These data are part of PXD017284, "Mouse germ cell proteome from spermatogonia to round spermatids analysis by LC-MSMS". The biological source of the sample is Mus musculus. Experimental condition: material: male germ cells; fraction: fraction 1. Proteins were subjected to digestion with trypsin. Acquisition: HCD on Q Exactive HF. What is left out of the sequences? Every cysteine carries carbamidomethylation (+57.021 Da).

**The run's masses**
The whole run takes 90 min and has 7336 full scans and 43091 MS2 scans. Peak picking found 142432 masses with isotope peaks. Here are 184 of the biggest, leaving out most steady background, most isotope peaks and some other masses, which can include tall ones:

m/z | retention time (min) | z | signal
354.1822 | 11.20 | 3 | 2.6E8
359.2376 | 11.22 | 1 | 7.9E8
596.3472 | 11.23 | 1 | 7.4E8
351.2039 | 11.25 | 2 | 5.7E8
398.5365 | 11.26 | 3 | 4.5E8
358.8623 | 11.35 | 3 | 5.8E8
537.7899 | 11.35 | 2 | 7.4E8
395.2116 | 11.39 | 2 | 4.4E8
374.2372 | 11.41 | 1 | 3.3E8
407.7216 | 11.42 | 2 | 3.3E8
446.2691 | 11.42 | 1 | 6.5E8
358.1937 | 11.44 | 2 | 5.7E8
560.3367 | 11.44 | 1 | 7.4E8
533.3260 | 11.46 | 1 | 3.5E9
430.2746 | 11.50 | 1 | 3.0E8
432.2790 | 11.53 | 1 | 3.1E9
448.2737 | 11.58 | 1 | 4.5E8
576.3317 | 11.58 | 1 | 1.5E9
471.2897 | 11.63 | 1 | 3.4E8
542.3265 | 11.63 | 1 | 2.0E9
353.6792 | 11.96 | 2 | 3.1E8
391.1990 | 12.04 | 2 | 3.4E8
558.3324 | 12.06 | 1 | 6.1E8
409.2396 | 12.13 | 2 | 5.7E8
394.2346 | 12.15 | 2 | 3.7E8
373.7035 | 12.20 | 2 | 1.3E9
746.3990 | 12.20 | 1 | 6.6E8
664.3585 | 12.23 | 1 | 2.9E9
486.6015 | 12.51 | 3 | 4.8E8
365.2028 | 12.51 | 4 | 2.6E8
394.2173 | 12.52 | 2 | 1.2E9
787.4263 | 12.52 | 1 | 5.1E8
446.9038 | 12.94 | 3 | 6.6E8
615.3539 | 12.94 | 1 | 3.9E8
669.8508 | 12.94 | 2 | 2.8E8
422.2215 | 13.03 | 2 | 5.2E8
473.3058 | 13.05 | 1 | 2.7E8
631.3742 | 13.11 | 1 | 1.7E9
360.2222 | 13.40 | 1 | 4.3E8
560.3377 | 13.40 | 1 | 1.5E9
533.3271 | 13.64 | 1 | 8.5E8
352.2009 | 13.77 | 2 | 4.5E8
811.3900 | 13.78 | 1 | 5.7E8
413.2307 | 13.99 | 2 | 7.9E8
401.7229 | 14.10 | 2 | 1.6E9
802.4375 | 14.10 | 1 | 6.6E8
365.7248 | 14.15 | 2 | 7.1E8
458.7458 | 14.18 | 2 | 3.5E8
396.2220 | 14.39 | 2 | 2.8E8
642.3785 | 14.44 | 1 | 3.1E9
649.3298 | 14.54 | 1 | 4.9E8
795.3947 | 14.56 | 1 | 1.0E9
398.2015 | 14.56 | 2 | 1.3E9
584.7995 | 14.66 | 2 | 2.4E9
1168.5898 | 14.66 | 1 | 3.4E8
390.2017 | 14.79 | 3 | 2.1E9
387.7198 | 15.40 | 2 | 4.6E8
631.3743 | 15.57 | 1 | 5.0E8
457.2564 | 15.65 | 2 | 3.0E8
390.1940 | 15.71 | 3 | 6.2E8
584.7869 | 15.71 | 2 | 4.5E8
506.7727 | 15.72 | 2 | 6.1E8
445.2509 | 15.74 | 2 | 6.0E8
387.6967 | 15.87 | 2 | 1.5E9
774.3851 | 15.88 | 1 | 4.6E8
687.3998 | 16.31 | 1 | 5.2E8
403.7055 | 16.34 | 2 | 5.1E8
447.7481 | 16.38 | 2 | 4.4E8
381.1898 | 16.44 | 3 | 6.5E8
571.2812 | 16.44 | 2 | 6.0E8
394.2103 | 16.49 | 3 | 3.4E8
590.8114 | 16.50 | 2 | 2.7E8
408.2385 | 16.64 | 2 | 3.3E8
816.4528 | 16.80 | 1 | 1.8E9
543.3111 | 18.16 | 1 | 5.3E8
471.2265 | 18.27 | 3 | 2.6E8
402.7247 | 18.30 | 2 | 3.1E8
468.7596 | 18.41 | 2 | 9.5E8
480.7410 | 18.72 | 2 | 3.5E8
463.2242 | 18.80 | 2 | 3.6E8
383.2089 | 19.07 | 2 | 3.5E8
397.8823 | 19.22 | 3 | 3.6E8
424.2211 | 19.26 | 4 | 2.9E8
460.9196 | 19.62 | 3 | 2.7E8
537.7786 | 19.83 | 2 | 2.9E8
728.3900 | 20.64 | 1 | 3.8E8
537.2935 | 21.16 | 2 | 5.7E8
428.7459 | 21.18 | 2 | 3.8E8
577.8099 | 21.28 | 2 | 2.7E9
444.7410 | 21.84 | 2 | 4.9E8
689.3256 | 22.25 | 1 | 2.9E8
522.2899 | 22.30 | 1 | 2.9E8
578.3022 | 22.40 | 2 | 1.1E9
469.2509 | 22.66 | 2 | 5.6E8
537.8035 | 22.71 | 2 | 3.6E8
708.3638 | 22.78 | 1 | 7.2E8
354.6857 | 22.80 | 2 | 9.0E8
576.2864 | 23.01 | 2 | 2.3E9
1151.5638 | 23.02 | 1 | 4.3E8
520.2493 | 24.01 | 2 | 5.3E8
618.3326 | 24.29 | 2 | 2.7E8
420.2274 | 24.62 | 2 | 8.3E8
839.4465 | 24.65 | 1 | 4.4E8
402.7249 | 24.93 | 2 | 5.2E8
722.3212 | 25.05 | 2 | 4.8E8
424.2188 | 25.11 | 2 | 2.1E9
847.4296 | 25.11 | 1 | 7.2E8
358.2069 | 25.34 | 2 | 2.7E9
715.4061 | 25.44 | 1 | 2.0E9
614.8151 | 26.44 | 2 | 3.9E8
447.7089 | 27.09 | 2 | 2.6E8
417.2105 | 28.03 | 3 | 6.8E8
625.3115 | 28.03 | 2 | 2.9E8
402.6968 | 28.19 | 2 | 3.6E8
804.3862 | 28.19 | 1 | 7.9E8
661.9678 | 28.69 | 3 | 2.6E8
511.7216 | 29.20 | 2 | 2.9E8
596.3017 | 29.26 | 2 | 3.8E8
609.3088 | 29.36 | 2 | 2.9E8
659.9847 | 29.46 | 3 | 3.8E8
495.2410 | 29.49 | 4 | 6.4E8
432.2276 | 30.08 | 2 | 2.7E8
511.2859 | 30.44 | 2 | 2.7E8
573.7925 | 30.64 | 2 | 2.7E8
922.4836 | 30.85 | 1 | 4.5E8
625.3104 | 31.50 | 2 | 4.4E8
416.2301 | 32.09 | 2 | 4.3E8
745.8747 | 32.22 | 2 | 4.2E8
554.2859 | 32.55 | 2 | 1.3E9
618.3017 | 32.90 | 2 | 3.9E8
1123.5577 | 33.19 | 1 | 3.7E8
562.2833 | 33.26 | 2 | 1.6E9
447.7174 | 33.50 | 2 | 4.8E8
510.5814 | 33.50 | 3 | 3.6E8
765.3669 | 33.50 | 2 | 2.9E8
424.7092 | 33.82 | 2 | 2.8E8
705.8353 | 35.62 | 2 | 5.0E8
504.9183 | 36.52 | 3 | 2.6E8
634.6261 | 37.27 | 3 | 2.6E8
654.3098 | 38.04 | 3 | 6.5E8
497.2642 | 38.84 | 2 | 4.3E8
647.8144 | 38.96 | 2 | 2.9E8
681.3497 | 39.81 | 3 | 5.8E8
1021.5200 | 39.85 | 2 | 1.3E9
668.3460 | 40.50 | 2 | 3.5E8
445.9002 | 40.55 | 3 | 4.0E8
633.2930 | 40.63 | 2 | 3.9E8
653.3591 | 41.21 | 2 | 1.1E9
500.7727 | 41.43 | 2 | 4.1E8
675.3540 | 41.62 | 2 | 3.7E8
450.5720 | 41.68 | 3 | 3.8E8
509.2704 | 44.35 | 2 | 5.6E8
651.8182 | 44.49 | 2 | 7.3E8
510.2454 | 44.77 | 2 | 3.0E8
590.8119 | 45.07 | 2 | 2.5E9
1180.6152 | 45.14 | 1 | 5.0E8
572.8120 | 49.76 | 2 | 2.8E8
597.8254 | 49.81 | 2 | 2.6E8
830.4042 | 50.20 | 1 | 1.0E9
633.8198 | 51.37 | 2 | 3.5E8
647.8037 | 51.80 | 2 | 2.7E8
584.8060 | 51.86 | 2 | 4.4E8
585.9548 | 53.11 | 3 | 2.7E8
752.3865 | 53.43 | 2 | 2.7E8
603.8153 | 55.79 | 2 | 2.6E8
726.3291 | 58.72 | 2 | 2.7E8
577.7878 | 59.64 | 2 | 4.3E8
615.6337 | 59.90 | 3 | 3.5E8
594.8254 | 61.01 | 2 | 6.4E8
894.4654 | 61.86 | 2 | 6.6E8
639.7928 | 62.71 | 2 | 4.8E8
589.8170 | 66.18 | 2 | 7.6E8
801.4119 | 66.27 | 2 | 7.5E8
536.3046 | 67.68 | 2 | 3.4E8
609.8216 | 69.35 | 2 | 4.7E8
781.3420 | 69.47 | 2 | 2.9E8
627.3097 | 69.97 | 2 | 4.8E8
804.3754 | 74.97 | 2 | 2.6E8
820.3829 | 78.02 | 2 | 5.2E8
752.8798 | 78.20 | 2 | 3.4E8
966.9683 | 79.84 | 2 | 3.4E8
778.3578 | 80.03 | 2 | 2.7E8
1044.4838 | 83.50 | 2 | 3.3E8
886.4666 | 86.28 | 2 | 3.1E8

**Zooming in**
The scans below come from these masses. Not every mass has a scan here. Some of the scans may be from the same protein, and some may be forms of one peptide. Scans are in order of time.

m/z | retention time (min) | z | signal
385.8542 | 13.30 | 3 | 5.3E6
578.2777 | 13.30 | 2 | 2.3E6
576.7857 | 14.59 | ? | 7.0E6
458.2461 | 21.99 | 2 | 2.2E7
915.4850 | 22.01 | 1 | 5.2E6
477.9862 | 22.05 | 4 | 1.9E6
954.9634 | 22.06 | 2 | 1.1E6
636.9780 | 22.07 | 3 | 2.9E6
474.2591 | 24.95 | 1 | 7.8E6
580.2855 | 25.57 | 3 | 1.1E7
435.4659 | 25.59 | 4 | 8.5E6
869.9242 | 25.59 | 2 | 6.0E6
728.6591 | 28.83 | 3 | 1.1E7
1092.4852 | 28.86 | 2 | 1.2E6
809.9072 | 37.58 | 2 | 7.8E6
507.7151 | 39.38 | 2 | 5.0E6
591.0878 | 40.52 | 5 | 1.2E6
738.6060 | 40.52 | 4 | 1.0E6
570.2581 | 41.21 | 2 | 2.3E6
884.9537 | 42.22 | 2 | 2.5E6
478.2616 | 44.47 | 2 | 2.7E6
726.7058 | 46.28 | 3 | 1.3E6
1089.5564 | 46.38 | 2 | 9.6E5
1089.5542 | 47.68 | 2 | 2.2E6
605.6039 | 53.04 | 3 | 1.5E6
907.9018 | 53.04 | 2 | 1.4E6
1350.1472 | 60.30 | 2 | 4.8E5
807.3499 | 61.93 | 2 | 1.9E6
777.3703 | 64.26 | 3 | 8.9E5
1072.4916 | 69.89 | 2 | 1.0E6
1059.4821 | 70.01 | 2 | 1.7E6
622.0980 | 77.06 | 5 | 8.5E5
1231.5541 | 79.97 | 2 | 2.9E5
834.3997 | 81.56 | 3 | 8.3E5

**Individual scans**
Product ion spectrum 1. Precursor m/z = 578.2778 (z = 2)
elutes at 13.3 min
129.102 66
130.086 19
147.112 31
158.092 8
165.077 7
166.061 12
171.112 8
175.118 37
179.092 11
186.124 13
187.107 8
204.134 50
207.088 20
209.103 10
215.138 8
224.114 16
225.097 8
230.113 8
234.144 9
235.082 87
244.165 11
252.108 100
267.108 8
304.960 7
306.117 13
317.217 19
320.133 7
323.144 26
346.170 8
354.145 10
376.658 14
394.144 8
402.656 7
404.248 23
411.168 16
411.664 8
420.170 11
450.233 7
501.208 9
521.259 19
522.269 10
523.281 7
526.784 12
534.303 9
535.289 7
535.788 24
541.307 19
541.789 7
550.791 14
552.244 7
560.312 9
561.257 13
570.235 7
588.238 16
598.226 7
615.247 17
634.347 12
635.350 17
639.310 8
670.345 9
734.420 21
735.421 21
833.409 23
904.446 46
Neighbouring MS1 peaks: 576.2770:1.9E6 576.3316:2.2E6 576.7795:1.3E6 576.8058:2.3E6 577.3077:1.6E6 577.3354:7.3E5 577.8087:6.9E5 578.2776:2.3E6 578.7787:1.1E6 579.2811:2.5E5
Sequence: NHAYEHSLGK - 0.99
What each peak is: 129.102 [y1-18]; 130.086 [y1-17]; 147.112 [y1]; 171.112 [internal LG]; 186.124 [y2-18]; 187.107 [y2-17]; 204.134 [y2]; 207.088 [internal HS-18]; 209.103 [internal HA]; 224.114 [a2]; 225.097 [internal HS]; 235.082 [b2-17]; 252.108 [b2]; 267.108 [internal EH]; 306.117 [b3-17]; 317.217 [y3]; 323.144 [b3]; 376.658 [b6^2]; 404.248 [y4]; 411.168 [b7-18^2]; 411.664 [b7-17^2]; 420.170 [b7^2]; 501.208 [internal HAYE]; 521.259 [y9^2]; 541.307 [y5]; 598.226 [b5-17]; 615.247 [b5]; 670.345 [y6]; 833.409 [y7]; 904.446 [y8]

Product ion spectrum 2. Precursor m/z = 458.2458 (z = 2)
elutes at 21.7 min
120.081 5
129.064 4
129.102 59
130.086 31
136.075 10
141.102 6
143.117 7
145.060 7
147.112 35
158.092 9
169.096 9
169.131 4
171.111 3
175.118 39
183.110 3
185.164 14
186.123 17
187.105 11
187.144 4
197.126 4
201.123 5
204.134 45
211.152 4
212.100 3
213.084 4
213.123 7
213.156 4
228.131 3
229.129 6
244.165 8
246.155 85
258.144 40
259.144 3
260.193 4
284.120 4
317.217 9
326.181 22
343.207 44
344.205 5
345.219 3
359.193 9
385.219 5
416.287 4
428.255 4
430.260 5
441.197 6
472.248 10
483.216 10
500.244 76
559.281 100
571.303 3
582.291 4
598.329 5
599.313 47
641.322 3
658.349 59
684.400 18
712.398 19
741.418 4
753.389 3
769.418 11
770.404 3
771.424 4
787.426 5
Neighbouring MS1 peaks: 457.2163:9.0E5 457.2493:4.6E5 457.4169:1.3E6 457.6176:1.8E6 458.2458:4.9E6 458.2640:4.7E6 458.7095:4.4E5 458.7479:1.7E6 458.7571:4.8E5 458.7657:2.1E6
Sequence: SGLVSEPAR - 0.99
What each peak is: 141.102 [internal PA-28]; 143.117 [internal GL-28]; 145.060 [b2]; 158.092 [y1-17]; 169.096 [internal PA]; 171.111 [internal GL]; 175.118 [y1]; 187.105 [internal VS]; 229.129 [y2-17]; 246.155 [y2]; 258.144 [b3]; 326.181 [y3-17]; 343.207 [y3]; 472.248 [y4]; 559.281 [y5]; 641.322 [y6-17]; 658.349 [y6]

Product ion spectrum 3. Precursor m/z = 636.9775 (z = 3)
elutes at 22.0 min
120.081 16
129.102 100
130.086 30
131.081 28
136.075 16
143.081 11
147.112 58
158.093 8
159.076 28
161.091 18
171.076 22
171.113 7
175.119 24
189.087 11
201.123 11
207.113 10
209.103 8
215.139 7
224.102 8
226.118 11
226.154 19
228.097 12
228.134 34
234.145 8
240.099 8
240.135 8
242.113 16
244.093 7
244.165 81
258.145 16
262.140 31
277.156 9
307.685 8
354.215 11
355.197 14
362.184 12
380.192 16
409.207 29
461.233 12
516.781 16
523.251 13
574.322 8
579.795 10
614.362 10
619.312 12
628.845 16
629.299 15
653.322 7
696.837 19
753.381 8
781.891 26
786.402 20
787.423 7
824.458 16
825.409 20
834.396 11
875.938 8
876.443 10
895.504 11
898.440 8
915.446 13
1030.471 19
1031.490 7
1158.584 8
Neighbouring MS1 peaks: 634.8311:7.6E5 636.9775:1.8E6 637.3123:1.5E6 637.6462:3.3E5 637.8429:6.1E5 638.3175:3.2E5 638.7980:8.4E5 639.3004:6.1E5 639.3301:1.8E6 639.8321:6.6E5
Sequence: ASTSGLSFKDEGDNKQPK - 0.99
What each peak is: 120.081 [imm. F]; 129.102 [y1-18]; 130.086 [y1-17]; 131.081 [a2]; 147.112 [y1]; 159.076 [b2]; 161.091 [internal ST-28]; 171.076 [internal ST-18]; 171.113 [internal GL]; 189.087 [internal ST]; 201.123 [internal LS]; 226.118 [internal QP]; 226.154 [y2-18]; 240.135 [internal SGL-18]; 242.113 [b3-18]; 244.165 [y2]; 258.145 [internal SGL]; 307.685 [y5^2]; 354.215 [y3-18]; 355.197 [y3-17]; 579.795 [y10^2]; 614.362 [y5]; 653.322 [y11^2]; 696.837 [y12^2]; 753.381 [y13^2]; 781.891 [y14^2]; 786.402 [y7]; 825.409 [y15^2]; 875.938 [y16^2]; 876.443 [y16^2 isotope]; 898.440 [y8-17]; 915.446 [y8]; 1030.471 [y9]; 1158.584 [y10]
Likely interfering peptide: ELHAHLLAQDK (2+), giving 262.140 [y2]; 380.192 [b3]; 461.233 [y4]; 574.322 [y5]; 824.458 [y7]

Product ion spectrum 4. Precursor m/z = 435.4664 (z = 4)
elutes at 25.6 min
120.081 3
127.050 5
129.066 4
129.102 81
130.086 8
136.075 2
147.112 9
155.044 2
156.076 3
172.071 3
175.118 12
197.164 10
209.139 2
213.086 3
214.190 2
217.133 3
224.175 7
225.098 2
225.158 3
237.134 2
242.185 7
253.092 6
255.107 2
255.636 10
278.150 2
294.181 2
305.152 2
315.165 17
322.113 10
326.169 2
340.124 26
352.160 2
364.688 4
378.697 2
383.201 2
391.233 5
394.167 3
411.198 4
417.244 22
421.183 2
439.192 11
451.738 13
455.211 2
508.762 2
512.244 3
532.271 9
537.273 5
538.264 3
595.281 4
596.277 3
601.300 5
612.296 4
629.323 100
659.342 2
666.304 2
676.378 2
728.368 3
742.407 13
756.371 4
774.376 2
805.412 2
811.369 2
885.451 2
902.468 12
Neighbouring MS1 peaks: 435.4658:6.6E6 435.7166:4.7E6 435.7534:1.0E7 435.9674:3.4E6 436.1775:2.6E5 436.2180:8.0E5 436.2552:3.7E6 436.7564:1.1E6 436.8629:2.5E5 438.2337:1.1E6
Sequence: SDHVVGAGNPEREPFK - 0.99
What each peak is: 120.081 [imm. F]; 129.102 [y1-18]; 130.086 [y1-17]; 147.112 [y1]; 294.181 [y2]; 322.113 [b3-18]; 340.124 [b3]; 352.160 [internal DHV]; 383.201 [internal PER]; 391.233 [y3]; 411.198 [a4]; 421.183 [b4-18]; 439.192 [b4]; 451.738 [y7^2]; 508.762 [y8^2]; 512.244 [internal PERE]; 537.273 [y9^2]; 538.264 [b5]; 595.281 [b6]; 601.300 [y11^2]; 659.342 [y5-17]; 666.304 [b13-17^2]; 676.378 [y5]; 756.371 [internal PEREPF]; 805.412 [y6]; 885.451 [y7-17]; 902.468 [y7]
Likely interfering peptide: KLPDLER (2+), giving 175.118 [y1]; 242.185 [b2]; 417.244 [y3]; 532.271 [y4]; 629.323 [y5]; 742.407 [y6]

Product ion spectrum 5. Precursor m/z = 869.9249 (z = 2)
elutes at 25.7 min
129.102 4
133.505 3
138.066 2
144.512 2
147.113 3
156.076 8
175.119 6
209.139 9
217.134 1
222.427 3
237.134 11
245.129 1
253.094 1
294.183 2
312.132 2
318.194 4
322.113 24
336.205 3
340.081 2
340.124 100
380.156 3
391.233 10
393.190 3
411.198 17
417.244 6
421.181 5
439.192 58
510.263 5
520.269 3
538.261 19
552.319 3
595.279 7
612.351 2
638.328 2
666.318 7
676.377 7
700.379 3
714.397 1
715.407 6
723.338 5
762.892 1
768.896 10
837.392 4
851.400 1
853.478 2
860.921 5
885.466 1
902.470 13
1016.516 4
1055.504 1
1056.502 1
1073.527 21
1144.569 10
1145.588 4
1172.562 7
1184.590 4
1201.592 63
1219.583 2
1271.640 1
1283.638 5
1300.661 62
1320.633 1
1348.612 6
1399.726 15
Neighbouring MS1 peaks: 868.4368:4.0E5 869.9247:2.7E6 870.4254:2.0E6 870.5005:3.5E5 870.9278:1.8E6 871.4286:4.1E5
Same neutral mass as scan 4, at another charge and at about the same time. Recurring here: that scan's b4, b5, b6, y1, y2, y3, y5 and y7.
Sequence: SDHVVGAGNPEREPFK - 0.99
What each peak is: 129.102 [y1-18]; 147.113 [y1]; 209.139 [internal HV-28]; 217.134 [internal PF-28]; 237.134 [internal HV]; 245.129 [internal PF]; 253.094 [internal DH]; 294.183 [y2]; 312.132 [a3]; 322.113 [b3-18]; 336.205 [internal HVV]; 340.124 [b3]; 391.233 [y3]; 411.198 [a4]; 421.181 [b4-18]; 439.192 [b4]; 510.263 [a5]; 520.269 [y4]; 538.261 [b5]; 595.279 [b6]; 638.328 [a7]; 666.318 [b7]; 676.377 [y5]; 723.338 [b8]; 768.896 [y14^2]; 837.392 [b9]; 860.921 [prec-18^2]; 902.470 [y7]; 1016.516 [y8]; 1056.502 [y9-17]; 1073.527 [y9]; 1144.569 [y10]; 1201.592 [y11]; 1219.583 [b12]; 1283.638 [y12-17]; 1300.661 [y12]; 1320.633 [a13]; 1348.612 [b13]; 1399.726 [y13]

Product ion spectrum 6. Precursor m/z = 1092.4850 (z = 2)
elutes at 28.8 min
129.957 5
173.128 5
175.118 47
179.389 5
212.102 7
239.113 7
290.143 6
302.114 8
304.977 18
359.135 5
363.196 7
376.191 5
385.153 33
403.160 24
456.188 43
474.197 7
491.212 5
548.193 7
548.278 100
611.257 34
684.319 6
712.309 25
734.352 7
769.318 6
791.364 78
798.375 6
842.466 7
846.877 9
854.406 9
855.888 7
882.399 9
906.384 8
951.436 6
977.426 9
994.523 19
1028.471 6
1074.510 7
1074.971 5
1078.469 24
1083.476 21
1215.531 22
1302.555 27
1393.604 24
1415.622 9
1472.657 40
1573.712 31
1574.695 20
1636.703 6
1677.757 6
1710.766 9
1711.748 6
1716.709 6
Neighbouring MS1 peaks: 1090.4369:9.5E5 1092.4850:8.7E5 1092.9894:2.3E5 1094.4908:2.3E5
Sequence: [Acetyl]-MQTAHTGLSHTADGADGQTSR - 0.99
What each peak is: 175.118 [y1]; 239.113 [internal HT]; 302.114 [b2]; 363.196 [y3]; 385.153 [b3-18]; 403.160 [b3]; 456.188 [b4-18]; 474.197 [b4]; 548.278 [y5]; 611.257 [b5]; 712.309 [b6]; 734.352 [y7]; 769.318 [b7]; 791.364 [y8]; 846.877 [y17-18^2]; 855.888 [y17^2]; 882.399 [b8]; 906.384 [y9]; 951.436 [b9-18]; 977.426 [y10]; 1078.469 [y11]; 1083.476 [prec-18^2]; 1215.531 [y12]; 1302.555 [y13]; 1393.604 [b13]; 1415.622 [y14]; 1472.657 [y15]; 1573.712 [y16]; 1636.703 [b16]; 1710.766 [y17]

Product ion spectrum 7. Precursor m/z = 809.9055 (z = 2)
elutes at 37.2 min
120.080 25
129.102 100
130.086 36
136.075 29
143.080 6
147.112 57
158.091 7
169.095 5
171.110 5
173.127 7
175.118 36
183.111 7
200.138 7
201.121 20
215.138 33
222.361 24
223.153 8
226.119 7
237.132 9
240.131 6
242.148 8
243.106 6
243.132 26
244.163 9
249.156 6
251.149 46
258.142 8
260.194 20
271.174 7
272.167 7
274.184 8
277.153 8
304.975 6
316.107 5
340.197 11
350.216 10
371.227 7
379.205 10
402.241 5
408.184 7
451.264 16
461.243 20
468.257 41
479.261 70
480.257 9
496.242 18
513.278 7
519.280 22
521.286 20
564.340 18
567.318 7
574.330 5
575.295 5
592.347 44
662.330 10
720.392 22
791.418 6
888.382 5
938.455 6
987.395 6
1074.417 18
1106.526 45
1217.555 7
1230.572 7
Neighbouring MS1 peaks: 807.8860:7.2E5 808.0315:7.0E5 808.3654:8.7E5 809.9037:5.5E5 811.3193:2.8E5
Sequence: KAANQPEAFSADELK - 0.99
What each peak is: 120.080 [imm. F]; 129.102 [y1-18]; 130.086 [y1-17]; 147.112 [y1]; 183.111 [b2-17]; 200.138 [b2]; 260.194 [y2]; 271.174 [b3]; 371.227 [y3-18]; 496.242 [b5-17]; 513.278 [b5]; 575.295 [y5]; 662.330 [y6]; 1106.526 [y10]; 1217.555 [y11-17]; 1230.572 [b12]

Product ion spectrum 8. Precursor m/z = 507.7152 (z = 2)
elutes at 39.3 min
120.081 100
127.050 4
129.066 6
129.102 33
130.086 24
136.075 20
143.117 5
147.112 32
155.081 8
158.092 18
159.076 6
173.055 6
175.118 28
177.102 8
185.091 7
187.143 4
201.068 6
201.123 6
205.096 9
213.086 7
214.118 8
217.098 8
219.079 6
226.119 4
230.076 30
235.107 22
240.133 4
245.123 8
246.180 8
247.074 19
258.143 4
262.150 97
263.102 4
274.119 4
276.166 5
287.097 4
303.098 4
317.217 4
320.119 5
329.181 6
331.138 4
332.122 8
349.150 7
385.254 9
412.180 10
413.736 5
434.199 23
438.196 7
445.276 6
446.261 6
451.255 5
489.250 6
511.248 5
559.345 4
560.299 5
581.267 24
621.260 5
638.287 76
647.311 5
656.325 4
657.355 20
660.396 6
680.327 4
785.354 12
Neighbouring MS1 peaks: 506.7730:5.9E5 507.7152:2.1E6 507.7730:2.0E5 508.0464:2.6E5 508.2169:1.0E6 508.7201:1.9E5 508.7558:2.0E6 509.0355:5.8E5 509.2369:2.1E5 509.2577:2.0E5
Sequence: GGN[Deamidated]FGFGDSR - 0.95
What each peak is: 120.081 [imm. F]; 158.092 [y1-17]; 173.055 [internal GN[Deamidated]]; 175.118 [y1]; 177.102 [internal FG-28]; 205.096 [internal FG]; 230.076 [b3]; 235.107 [internal N[Deamidated]F-28]; 245.123 [y2-17]; 262.150 [y2]; 263.102 [internal N[Deamidated]F]; 434.199 [y4]; 581.267 [y5]; 621.260 [y6-17]; 638.287 [y6]; 785.354 [y7]

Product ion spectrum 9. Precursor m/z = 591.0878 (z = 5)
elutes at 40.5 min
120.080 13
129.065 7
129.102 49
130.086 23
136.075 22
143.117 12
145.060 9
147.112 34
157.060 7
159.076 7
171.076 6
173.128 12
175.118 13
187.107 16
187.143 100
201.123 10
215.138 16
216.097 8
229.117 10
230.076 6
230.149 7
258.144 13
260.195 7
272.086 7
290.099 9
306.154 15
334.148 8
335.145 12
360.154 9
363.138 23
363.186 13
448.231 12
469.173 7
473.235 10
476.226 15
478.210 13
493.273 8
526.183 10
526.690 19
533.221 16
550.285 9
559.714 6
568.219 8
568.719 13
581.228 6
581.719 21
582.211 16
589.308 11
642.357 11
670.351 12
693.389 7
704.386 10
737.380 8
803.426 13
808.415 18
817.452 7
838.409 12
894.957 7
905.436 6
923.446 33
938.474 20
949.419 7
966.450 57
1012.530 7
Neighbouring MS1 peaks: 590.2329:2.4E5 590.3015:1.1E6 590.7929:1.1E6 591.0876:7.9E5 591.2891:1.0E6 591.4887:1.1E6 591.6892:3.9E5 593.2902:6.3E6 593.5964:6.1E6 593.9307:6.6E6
Sequence: TGSNISGASSDVSLDEQYKHQLEETKK - 0.90
What each peak is: 129.102 [y1-18]; 130.086 [y1-17]; 136.075 [imm. Y]; 147.112 [y1]; 159.076 [b2]; 360.154 [b4]; 473.235 [b5]; 838.409 [y13^2]; 894.957 [y14^2]; 938.474 [y15^2]; 1012.530 [y8]

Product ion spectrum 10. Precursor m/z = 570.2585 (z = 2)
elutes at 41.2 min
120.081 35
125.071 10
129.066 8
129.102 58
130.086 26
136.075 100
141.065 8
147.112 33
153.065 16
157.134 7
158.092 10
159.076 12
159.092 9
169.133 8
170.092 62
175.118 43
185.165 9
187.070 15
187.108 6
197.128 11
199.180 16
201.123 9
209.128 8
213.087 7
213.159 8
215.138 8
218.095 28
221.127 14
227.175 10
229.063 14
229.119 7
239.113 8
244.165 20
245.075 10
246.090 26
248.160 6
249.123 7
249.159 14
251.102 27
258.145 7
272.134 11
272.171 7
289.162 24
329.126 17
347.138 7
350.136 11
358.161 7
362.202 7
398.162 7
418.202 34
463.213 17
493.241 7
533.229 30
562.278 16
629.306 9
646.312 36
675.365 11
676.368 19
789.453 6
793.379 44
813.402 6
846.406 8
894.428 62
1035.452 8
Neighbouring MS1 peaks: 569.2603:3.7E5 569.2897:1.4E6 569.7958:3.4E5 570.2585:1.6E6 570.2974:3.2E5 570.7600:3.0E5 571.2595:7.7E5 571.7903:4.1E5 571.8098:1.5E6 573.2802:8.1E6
Sequence: NMTFIDENR - 0.99
What each peak is: 120.081 [imm. F]; 158.092 [y1-17]; 175.118 [y1]; 218.095 [a2]; 229.063 [b2-17]; 246.090 [b2]; 272.134 [y2-17]; 289.162 [y2]; 329.126 [b3-18]; 347.138 [b3]; 358.161 [internal IDE]; 418.202 [y3]; 533.229 [y4]; 646.312 [y5]; 793.379 [y6]; 894.428 [y7]

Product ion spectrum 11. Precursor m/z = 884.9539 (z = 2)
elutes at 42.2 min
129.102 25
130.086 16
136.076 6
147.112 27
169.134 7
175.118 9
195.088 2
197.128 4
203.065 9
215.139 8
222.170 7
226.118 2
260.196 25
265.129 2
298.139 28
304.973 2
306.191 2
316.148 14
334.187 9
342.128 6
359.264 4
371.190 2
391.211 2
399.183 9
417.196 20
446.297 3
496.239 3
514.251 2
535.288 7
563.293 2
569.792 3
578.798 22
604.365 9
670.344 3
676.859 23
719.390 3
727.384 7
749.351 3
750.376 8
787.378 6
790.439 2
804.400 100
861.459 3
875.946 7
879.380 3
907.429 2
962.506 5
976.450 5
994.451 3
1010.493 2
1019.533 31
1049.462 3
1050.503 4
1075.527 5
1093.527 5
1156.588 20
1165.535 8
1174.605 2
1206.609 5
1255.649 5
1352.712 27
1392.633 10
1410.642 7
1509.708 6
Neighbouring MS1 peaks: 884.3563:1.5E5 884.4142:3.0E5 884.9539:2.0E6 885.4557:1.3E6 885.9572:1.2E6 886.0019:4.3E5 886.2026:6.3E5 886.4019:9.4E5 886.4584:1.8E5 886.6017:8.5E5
Sequence: DSLTPVHGTAADSASVLK - 0.99
What each peak is: 129.102 [y1-18]; 130.086 [y1-17]; 147.112 [y1]; 169.134 [internal PV-28]; 195.088 [internal HG]; 197.128 [internal PV]; 203.065 [b2]; 215.139 [internal LT]; 260.196 [y2]; 298.139 [b3-18]; 316.148 [b3]; 334.187 [internal PVH]; 359.264 [y3]; 399.183 [b4-18]; 417.196 [b4]; 446.297 [y4]; 496.239 [b5-18]; 514.251 [b5]; 563.293 [internal PVHGTA]; 569.792 [y12-18^2]; 578.798 [y12^2]; 604.365 [y6]; 676.859 [y14^2]; 719.390 [y7]; 727.384 [y15^2]; 750.376 [b7]; 861.459 [y9]; 875.946 [prec-18^2]; 962.506 [y10]; 1019.533 [y11]; 1156.588 [y12]; 1165.535 [b12]; 1255.649 [y13]; 1352.712 [y14]; 1392.633 [b15-18]; 1410.642 [b15]; 1509.708 [b16]

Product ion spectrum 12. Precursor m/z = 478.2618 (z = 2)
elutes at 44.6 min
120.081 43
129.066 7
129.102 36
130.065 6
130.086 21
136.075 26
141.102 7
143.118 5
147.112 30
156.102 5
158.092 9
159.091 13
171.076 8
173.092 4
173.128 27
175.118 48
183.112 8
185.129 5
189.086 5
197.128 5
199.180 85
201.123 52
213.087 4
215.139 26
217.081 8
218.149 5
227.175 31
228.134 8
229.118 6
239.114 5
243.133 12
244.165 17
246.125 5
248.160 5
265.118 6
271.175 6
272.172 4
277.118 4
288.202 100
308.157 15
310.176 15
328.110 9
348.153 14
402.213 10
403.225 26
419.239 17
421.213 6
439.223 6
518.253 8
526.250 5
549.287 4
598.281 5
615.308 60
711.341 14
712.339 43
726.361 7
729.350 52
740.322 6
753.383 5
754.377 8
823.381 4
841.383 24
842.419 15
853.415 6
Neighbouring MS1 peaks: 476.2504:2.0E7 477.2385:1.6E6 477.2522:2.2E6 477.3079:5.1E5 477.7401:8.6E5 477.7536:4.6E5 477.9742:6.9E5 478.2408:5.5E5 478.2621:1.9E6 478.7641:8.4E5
Sequence: LLNPDDLR - 0.99
What each peak is: 158.092 [y1-17]; 175.118 [y1]; 199.180 [a2]; 201.123 [internal DL-28]; 213.087 [internal PD]; 227.175 [b2]; 228.134 [internal LN]; 229.118 [internal DL]; 271.175 [y2-17]; 288.202 [y2]; 308.157 [y5^2]; 328.110 [internal PDD]; 403.225 [y3]; 518.253 [y4]; 598.281 [y5-17]; 615.308 [y5]; 711.341 [y6-18]; 729.350 [y6]

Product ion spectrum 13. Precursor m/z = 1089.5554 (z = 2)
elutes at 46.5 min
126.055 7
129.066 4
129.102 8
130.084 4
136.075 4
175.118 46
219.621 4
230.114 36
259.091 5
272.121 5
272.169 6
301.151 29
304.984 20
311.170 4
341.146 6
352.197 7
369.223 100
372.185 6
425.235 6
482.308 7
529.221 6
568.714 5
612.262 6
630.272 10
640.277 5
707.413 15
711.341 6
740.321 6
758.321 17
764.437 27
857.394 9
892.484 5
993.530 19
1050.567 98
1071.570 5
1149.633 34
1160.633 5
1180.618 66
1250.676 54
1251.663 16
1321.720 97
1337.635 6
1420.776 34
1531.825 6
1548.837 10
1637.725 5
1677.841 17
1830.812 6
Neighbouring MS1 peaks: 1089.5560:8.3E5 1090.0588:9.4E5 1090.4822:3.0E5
Sequence: TQAAEEQVATVGTQGPQLPPR - 0.99
What each peak is: 175.118 [y1]; 230.114 [b2]; 259.091 [internal EE]; 272.121 [internal AAE]; 272.169 [y2]; 301.151 [b3]; 352.197 [y3-17]; 369.223 [y3]; 372.185 [b4]; 482.308 [y4]; 612.262 [b6-18]; 630.272 [b6]; 707.413 [y6]; 740.321 [b7-18]; 758.321 [b7]; 764.437 [y7]; 857.394 [b8]; 892.484 [y8]; 993.530 [y9]; 1050.567 [y10]; 1149.633 [y11]; 1250.676 [y12]; 1321.720 [y13]; 1420.776 [y14]; 1531.825 [y15-17]; 1548.837 [y15]

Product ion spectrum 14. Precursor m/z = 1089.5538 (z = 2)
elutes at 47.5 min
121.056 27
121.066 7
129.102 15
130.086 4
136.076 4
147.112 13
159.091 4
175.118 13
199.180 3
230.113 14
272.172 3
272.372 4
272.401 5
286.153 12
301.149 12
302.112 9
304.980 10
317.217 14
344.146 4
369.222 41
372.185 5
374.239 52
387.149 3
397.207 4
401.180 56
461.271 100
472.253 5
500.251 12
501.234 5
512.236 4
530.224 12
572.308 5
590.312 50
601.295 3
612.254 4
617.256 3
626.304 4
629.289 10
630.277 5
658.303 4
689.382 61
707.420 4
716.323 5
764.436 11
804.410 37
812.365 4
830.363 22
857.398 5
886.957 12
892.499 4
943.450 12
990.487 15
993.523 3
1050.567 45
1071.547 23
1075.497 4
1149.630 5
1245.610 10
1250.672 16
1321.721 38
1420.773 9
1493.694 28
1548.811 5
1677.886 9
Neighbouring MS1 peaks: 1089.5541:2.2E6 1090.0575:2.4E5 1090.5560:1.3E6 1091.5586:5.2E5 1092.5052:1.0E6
Same precursor as scan 13. Shared peaks include that scan's y6, y7, y8, y10, y11, y12, y13 and y14.
Sequence: TQAAEEQVATVGTQGPQLPPR - 0.99
What each peak is: 175.118 [y1]; 230.113 [b2]; 272.172 [y2]; 301.149 [b3]; 369.222 [y3]; 372.185 [b4]; 387.149 [internal EEQ]; 501.234 [b5]; 612.254 [b6-18]; 630.277 [b6]; 707.420 [y6]; 764.436 [y7]; 857.398 [b8]; 892.499 [y8]; 1050.567 [y10]; 1149.630 [y11]; 1250.672 [y12]; 1321.721 [y13]; 1420.773 [y14]; 1677.886 [y16]

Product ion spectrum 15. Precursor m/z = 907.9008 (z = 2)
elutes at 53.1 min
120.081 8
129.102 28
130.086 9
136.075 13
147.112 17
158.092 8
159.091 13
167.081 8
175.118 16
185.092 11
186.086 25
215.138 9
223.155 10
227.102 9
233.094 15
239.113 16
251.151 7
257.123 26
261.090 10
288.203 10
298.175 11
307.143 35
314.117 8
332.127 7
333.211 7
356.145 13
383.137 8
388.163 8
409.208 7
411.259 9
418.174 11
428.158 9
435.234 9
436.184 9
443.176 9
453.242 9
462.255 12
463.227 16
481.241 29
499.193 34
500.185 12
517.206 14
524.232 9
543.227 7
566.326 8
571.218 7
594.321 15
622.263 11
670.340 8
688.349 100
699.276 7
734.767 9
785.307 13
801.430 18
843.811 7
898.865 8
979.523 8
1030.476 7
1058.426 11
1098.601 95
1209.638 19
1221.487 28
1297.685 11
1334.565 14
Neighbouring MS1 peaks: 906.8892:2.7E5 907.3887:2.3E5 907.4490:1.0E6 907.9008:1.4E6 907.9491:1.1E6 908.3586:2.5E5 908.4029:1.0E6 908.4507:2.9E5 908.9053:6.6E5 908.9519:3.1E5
Sequence: ELTHIYSGEYWECK - 0.99
What each peak is: 129.102 [y1-18]; 130.086 [y1-17]; 136.075 [imm. Y]; 147.112 [y1]; 159.091 [imm. W]; 215.138 [a2]; 307.143 [y2]; 418.174 [y3-18]; 436.184 [y3]; 453.242 [a4]; 463.227 [b4-18]; 481.241 [b4]; 566.326 [a5]; 594.321 [b5]; 622.263 [y4]; 1030.476 [b9]; 1058.426 [y8]; 1221.487 [y9]; 1334.565 [y10]
Likely interfering peptide: EMANAAQPSLLPEESVK (2+), giving 261.090 [b2]; 332.127 [b3]; 333.211 [y3]; 462.255 [y4]; 517.206 [b5]; 688.349 [y6]; 801.430 [y7]; 1098.601 [y10]

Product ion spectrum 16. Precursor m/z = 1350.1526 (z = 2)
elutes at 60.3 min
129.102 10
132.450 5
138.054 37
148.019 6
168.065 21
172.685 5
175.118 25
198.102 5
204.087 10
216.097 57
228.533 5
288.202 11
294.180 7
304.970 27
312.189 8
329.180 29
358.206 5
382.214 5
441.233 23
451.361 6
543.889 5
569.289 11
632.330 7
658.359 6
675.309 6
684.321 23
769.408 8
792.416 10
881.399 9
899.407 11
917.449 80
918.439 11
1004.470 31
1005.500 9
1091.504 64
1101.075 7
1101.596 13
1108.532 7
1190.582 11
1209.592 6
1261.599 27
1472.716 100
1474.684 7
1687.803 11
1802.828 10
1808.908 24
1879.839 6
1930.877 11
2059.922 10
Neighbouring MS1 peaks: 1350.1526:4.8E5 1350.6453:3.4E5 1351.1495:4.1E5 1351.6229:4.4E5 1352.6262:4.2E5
Sequence: SQLPTLEQDGGTPNAVSSPGMSQELR - 0.90
What each peak is: 175.118 [y1]; 216.097 [b2]; 288.202 [y2]; 294.180 [internal LPT-18]; 312.189 [internal LPT]; 329.180 [b3]; 441.233 [internal PTLE]; 569.289 [internal PTLEQ]; 632.330 [y5]; 684.321 [internal PTLEQD]; 769.408 [b7]; 917.449 [y8]; 1004.470 [y9]; 1091.504 [y10]; 1108.532 [b11-18]; 1190.582 [y11]; 1261.599 [y12]; 1472.716 [y14]; 1687.803 [y17]; 1802.828 [y18]; 1930.877 [y19]; 2059.922 [y20]

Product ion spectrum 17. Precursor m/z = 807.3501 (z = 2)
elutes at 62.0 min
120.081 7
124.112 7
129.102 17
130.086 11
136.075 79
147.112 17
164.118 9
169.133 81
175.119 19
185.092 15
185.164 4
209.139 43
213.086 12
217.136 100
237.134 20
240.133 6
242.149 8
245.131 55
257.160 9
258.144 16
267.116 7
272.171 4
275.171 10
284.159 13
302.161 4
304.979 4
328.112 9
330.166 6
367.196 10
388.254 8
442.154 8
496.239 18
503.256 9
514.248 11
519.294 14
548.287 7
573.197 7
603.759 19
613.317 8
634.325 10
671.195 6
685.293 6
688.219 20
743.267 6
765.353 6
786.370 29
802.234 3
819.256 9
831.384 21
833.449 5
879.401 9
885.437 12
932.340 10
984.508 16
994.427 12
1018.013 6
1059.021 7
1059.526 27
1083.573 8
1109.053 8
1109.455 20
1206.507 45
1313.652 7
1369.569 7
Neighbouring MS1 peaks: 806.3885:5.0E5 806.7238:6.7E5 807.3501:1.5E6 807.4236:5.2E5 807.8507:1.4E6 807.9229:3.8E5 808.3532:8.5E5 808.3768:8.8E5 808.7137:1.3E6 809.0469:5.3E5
Sequence: LMYPDDNMDMLQK - 0.99
What each peak is: 129.102 [y1-18]; 130.086 [y1-17]; 136.075 [imm. Y]; 147.112 [y1]; 185.092 [internal PD-28]; 213.086 [internal PD]; 217.136 [a2]; 242.149 [internal LQ]; 245.131 [b2]; 257.160 [y2-18]; 258.144 [y2-17]; 275.171 [y2]; 328.112 [internal PDD]; 388.254 [y3]; 442.154 [internal PDDN]; 519.294 [y4]; 573.197 [internal PDDNM]; 603.759 [y10^2]; 634.325 [y5]; 685.293 [y11^2]; 688.219 [internal PDDNMD]; 765.353 [y6]; 879.401 [y7]; 994.427 [y8]; 1109.455 [y9]; 1206.507 [y10]; 1369.569 [y11]

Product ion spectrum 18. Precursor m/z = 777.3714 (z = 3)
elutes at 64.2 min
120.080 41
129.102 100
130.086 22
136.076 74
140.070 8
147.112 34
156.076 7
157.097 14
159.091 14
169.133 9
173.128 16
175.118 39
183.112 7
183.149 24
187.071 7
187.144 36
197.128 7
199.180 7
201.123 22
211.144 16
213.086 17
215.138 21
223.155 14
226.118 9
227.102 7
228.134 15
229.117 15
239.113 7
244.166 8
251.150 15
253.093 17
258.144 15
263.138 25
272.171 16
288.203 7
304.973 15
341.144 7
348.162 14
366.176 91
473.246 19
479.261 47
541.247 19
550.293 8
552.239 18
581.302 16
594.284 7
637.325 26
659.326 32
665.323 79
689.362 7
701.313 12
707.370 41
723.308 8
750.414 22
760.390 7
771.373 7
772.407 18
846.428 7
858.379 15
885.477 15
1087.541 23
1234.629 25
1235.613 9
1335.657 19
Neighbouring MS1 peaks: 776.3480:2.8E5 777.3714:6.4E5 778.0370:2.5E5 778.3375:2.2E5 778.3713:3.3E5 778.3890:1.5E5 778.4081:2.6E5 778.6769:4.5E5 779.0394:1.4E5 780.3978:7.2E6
Sequence: KAVEN[Deamidated]GEEHTFSDLIWSNPR - 0.75
What each peak is: 120.080 [imm. F]; 159.091 [imm. W]; 175.118 [y1]; 183.112 [b2-17]; 263.138 [b5-18^2]; 272.171 [y2]; 473.246 [y4]; 659.326 [y5]; 723.308 [b13^2]; 771.373 [prec-18^3]; 772.407 [y6]; 858.379 [b8]; 885.477 [y7]; 1087.541 [y9]; 1234.629 [y10]; 1335.657 [y11]

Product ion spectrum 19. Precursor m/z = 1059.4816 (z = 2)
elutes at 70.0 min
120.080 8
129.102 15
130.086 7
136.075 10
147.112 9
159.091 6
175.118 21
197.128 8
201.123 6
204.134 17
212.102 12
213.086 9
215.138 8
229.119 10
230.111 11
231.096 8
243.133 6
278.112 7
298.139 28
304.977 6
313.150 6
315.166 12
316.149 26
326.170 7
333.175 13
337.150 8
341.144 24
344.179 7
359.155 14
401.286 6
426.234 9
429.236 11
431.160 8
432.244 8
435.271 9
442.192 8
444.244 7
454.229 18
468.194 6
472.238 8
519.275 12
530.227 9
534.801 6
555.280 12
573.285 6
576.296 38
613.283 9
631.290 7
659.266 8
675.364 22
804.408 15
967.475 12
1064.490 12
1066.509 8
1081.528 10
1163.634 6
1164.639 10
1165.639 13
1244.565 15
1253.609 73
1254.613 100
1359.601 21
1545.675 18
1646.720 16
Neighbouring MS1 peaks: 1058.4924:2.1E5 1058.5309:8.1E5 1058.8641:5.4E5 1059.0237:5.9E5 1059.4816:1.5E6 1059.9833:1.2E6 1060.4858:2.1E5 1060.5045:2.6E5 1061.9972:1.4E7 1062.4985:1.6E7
Sequence: AGTELTWDYNYEVGSVEGK - 0.99
What each peak is: 129.102 [y1-18]; 130.086 [y1-17]; 136.075 [imm. Y]; 147.112 [y1]; 159.091 [imm. W]; 197.128 [internal LT-18]; 201.123 [internal EV-28]; 204.134 [y2]; 212.102 [b3-18]; 213.086 [internal TE-18]; 215.138 [internal LT]; 229.119 [internal EV]; 230.111 [b3]; 231.096 [internal TE]; 243.133 [internal EL]; 278.112 [internal YN]; 315.166 [y3-18]; 316.149 [y3-17]; 326.170 [internal TEL-18]; 333.175 [y3]; 341.144 [b4-18]; 344.179 [internal TEL]; 359.155 [b4]; 432.244 [y4]; 444.244 [a5]; 454.229 [b5-18]; 472.238 [b5]; 519.275 [y5]; 555.280 [b6-18]; 573.285 [b6]; 576.296 [y6]; 675.364 [y7]; 804.408 [y8]; 967.475 [y9]; 1064.490 [y10-17]; 1244.565 [y11]; 1359.601 [y12]; 1545.675 [y13]; 1646.720 [y14]

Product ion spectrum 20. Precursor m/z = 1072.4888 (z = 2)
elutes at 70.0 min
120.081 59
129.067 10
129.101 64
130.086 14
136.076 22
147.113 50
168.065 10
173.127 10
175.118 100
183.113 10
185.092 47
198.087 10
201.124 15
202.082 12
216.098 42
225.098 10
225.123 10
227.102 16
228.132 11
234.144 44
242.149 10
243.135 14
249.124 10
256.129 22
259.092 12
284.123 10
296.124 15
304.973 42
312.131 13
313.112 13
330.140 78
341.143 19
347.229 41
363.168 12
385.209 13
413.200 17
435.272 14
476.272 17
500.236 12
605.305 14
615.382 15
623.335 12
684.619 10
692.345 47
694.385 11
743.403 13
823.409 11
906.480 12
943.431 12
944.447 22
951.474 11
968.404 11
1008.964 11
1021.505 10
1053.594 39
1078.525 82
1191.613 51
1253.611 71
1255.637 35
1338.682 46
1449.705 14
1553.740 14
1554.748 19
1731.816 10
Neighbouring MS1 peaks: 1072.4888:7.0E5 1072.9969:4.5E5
Sequence: NSQMESQFLGDTISEESLK at M+1 - 0.65; or NSQMESQ[Deamidated]FLGDTISEESLK - 0.35
What each peak is, taking the likeliest candidate: 120.081 [imm. F]; 129.101 [y1-18]; 130.086 [y1-17]; 147.113 [y1]; 202.082 [b2]; 312.131 [b3-18]; 313.112 [b3-17]; 330.140 [b3]; 347.229 [y3]; 363.168 [internal SQF]; 476.272 [y4]; 605.305 [y5]; 692.345 [y6]; 906.480 [y8]; 1021.505 [y9]; 1078.525 [y10]; 1191.613 [y11]; 1338.682 [y12]; 1449.705 [y13-17]

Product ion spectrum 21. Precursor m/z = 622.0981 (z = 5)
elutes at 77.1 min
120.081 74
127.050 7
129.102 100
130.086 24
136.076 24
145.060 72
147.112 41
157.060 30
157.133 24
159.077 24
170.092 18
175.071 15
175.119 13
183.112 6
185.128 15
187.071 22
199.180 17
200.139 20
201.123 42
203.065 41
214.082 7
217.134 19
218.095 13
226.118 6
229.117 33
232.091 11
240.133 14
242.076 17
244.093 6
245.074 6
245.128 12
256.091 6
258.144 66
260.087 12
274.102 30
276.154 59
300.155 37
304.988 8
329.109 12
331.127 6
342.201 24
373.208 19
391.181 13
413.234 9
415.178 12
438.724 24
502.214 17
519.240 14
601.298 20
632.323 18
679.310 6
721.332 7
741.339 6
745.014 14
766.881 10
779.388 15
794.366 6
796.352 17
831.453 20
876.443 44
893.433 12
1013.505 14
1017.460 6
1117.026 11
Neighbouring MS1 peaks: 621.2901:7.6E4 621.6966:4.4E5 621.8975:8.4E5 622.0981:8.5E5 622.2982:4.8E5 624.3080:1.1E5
Sequence: SGSDALDLIAKDEEEFNKEHPFIQDEK at M+2 - 0.99
What each peak is: 120.081 [imm. F]; 127.050 [b2-18]; 129.102 [y1-18]; 130.086 [y1-17]; 145.060 [b2]; 147.112 [y1]; 157.133 [internal AL-28]; 159.077 [internal DA-28]; 175.071 [internal SD-28]; 185.128 [internal AL]; 187.071 [internal DA]; 200.139 [internal AK]; 201.123 [internal LD-28]; 203.065 [internal SD]; 214.082 [b3-18]; 217.134 [internal PF-28]; 229.117 [internal LD]; 232.091 [b3]; 242.076 [internal GSD-18]; 244.093 [internal QD]; 245.074 [internal DE]; 245.128 [internal PF]; 256.091 [internal SDA-18]; 258.144 [y2-18]; 260.087 [internal GSD]; 274.102 [internal SDA]; 276.154 [y2]; 300.155 [internal DAL]; 329.109 [b4-18]; 342.201 [internal LDL]; 391.181 [y3]; 415.178 [internal DALD]; 438.724 [y7^2]; 502.214 [y4-17]; 519.240 [y4]; 601.298 [internal PFIQD]; 632.323 [y5]; 721.332 [y17^3]; 741.339 [b8-18]; 745.014 [y18^3]; 779.388 [y6]; 876.443 [y7]; 1013.505 [y8]; 1017.460 [y16^2]; 1117.026 [y18^2]

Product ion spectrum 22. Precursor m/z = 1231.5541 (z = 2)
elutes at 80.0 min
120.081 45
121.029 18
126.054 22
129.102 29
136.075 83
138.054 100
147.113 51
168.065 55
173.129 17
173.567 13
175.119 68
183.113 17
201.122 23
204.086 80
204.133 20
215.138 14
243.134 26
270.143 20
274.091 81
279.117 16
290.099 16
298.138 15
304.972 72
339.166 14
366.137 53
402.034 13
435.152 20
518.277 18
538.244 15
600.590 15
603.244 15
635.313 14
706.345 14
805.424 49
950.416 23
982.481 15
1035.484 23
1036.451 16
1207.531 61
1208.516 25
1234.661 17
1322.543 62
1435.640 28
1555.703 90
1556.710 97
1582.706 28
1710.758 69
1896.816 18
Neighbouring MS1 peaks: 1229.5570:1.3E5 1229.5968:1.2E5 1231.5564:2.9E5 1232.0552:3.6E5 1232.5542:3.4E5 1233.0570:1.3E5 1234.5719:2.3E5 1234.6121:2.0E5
Sequence: YSN[Deamidated]SISVGAFLDGDDDSSLEEIK - 0.85
What each peak is: 120.081 [imm. F]; 129.102 [y1-18]; 136.075 [imm. Y]; 147.113 [y1]; 290.099 [internal SN[Deamidated]S]; 435.152 [b4-18]; 518.277 [y4]; 805.424 [y7]; 1035.484 [y9]; 1207.531 [y11]; 1322.543 [y12]; 1435.640 [y13]; 1582.706 [y14]; 1710.758 [y16]

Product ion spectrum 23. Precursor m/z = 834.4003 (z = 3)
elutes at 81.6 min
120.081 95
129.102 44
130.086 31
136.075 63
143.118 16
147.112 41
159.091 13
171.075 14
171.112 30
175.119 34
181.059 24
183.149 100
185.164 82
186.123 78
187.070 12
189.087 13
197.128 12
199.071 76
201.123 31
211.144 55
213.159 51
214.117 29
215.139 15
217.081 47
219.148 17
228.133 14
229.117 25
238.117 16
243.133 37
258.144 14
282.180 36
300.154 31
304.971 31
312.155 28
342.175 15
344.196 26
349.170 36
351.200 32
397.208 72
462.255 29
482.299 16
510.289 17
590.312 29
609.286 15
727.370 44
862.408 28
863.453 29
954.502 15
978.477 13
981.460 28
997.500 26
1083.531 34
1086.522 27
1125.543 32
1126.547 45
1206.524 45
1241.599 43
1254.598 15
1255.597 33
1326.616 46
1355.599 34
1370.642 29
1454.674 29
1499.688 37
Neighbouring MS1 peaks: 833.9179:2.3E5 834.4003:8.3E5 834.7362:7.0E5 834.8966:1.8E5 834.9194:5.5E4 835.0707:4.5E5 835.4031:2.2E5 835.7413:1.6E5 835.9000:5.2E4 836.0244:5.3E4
Sequence: ESLPLADLYEESAENLHQLSDK - 0.99
What each peak is: 129.102 [y1-18]; 130.086 [y1-17]; 136.075 [imm. Y]; 147.112 [y1]; 189.087 [a2]; 199.071 [b2-18]; 217.081 [b2]; 282.180 [internal PLA]; 300.154 [internal LAD]; 312.155 [b3-18]; 349.170 [y3]; 397.208 [internal PLAD]; 462.255 [y4]; 510.289 [internal PLADL]; 590.312 [y5]; 727.370 [y6]; 954.502 [y8]; 981.460 [y17^2]; 1083.531 [y9]; 1086.522 [y19^2]; 1241.599 [y11]; 1370.642 [y12]; 1499.688 [y13]

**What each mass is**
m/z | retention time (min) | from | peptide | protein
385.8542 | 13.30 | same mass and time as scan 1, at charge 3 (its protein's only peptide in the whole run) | NHAYEHSLGK | Plin3 (rests on one peptide)
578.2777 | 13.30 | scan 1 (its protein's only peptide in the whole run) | NHAYEHSLGK | Plin3 (rests on one peptide)
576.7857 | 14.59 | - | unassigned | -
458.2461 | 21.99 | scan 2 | SGLVSEPAR | Dmrtb1
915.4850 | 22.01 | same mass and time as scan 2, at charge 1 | SGLVSEPAR | Dmrtb1
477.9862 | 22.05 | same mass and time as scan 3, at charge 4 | ASTSGLSFKDEGDNKQPK | Setdb1
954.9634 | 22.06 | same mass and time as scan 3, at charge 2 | ASTSGLSFKDEGDNKQPK | Setdb1
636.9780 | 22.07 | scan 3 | ASTSGLSFKDEGDNKQPK | Setdb1
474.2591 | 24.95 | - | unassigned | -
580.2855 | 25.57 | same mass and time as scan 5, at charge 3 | SDHVVGAGNPEREPFK | Dmrtb1
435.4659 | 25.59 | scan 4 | SDHVVGAGNPEREPFK | Dmrtb1
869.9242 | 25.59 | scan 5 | SDHVVGAGNPEREPFK | Dmrtb1
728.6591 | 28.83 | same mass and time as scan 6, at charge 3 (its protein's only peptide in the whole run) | [Acetyl]-MQTAHTGLSHTADGADGQTSR | Lage3 (rests on one peptide)
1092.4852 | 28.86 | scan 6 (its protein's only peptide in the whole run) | [Acetyl]-MQTAHTGLSHTADGADGQTSR | Lage3 (rests on one peptide)
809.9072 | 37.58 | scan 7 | KAANQPEAFSADELK | Mtbp
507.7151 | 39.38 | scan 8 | GGN[Deamidated]FGFGDSR | Hnrnpa2b1
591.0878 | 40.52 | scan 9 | TGSNISGASSDVSLDEQYKHQLEETKK | Osbp
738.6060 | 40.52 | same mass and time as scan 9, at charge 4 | TGSNISGASSDVSLDEQYKHQLEETKK | Osbp
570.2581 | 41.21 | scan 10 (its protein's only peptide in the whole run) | NMTFIDENR | Guf1 (rests on one peptide)
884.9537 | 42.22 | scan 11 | DSLTPVHGTAADSASVLK | Epb41l5
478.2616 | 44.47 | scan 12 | LLNPDDLR | Ankle2
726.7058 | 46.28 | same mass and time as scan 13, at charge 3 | TQAAEEQVATVGTQGPQLPPR | Dmrtb1
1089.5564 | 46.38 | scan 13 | TQAAEEQVATVGTQGPQLPPR | Dmrtb1
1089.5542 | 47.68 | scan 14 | TQAAEEQVATVGTQGPQLPPR | Dmrtb1
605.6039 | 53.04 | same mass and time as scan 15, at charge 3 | ELTHIYSGEYWECK | Osbp
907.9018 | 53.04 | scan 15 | ELTHIYSGEYWECK | Osbp
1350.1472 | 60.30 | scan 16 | SQLPTLEQDGGTPNAVSSPGMSQELR | Yap1
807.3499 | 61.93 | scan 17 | LMYPDDNMDMLQK | Ankle2
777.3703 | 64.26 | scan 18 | KAVEN[Deamidated]GEEHTFSDLIWSNPR (uncertain) | Ankle2, if the peptide is right
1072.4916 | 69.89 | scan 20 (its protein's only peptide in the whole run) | NSQMESQFLGDTISEESLK at M+1 (uncertain) | Knl1 (rests on one peptide)
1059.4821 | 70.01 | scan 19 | AGTELTWDYNYEVGSVEGK | Setdb1
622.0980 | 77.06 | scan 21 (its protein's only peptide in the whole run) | SGSDALDLIAKDEEEFNKEHPFIQDEK at M+2 | Cep192 (rests on one peptide)
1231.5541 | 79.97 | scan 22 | YSN[Deamidated]SISVGAFLDGDDDSSLEEIK | Ankle2
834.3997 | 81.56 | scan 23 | ESLPLADLYEESAENLHQLSDK | Mtbp

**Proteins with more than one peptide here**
- Scans 2, 4, 5, 13 and 14: 3 peptides of Doublesex- and mab-3-related transcription factor B1 (Dmrtb1, A2A9I7). These scans cover residues 54-74, 202-217 and 262-270 of its 359 residues.
- Scans 3 and 19: 2 peptides of Histone-lysine N-methyltransferase SETDB1 (Setdb1, O88974). These scans cover residues 1041-1058 and 1273-1291 of its 1307 residues.
- Scans 7 and 23: 2 peptides of Mdm2-binding protein (Mtbp, Q8BJS8). These scans cover residues 136-157 and 480-494 of its 894 residues.
- Scans 9 and 15: 2 peptides of Oxysterol-binding protein 1 (Osbp, Q3B7Z2). These scans cover residues 375-401 and 780-793 of its 805 residues.
- Scans 12, 17 and 22: 3 peptides of Ankyrin repeat and LEM domain-containing protein 2 (Ankle2, Q6P1H6). These scans cover residues 76-83, 390-402 and 643-665 of its 964 residues. Scan 18 may belong here too.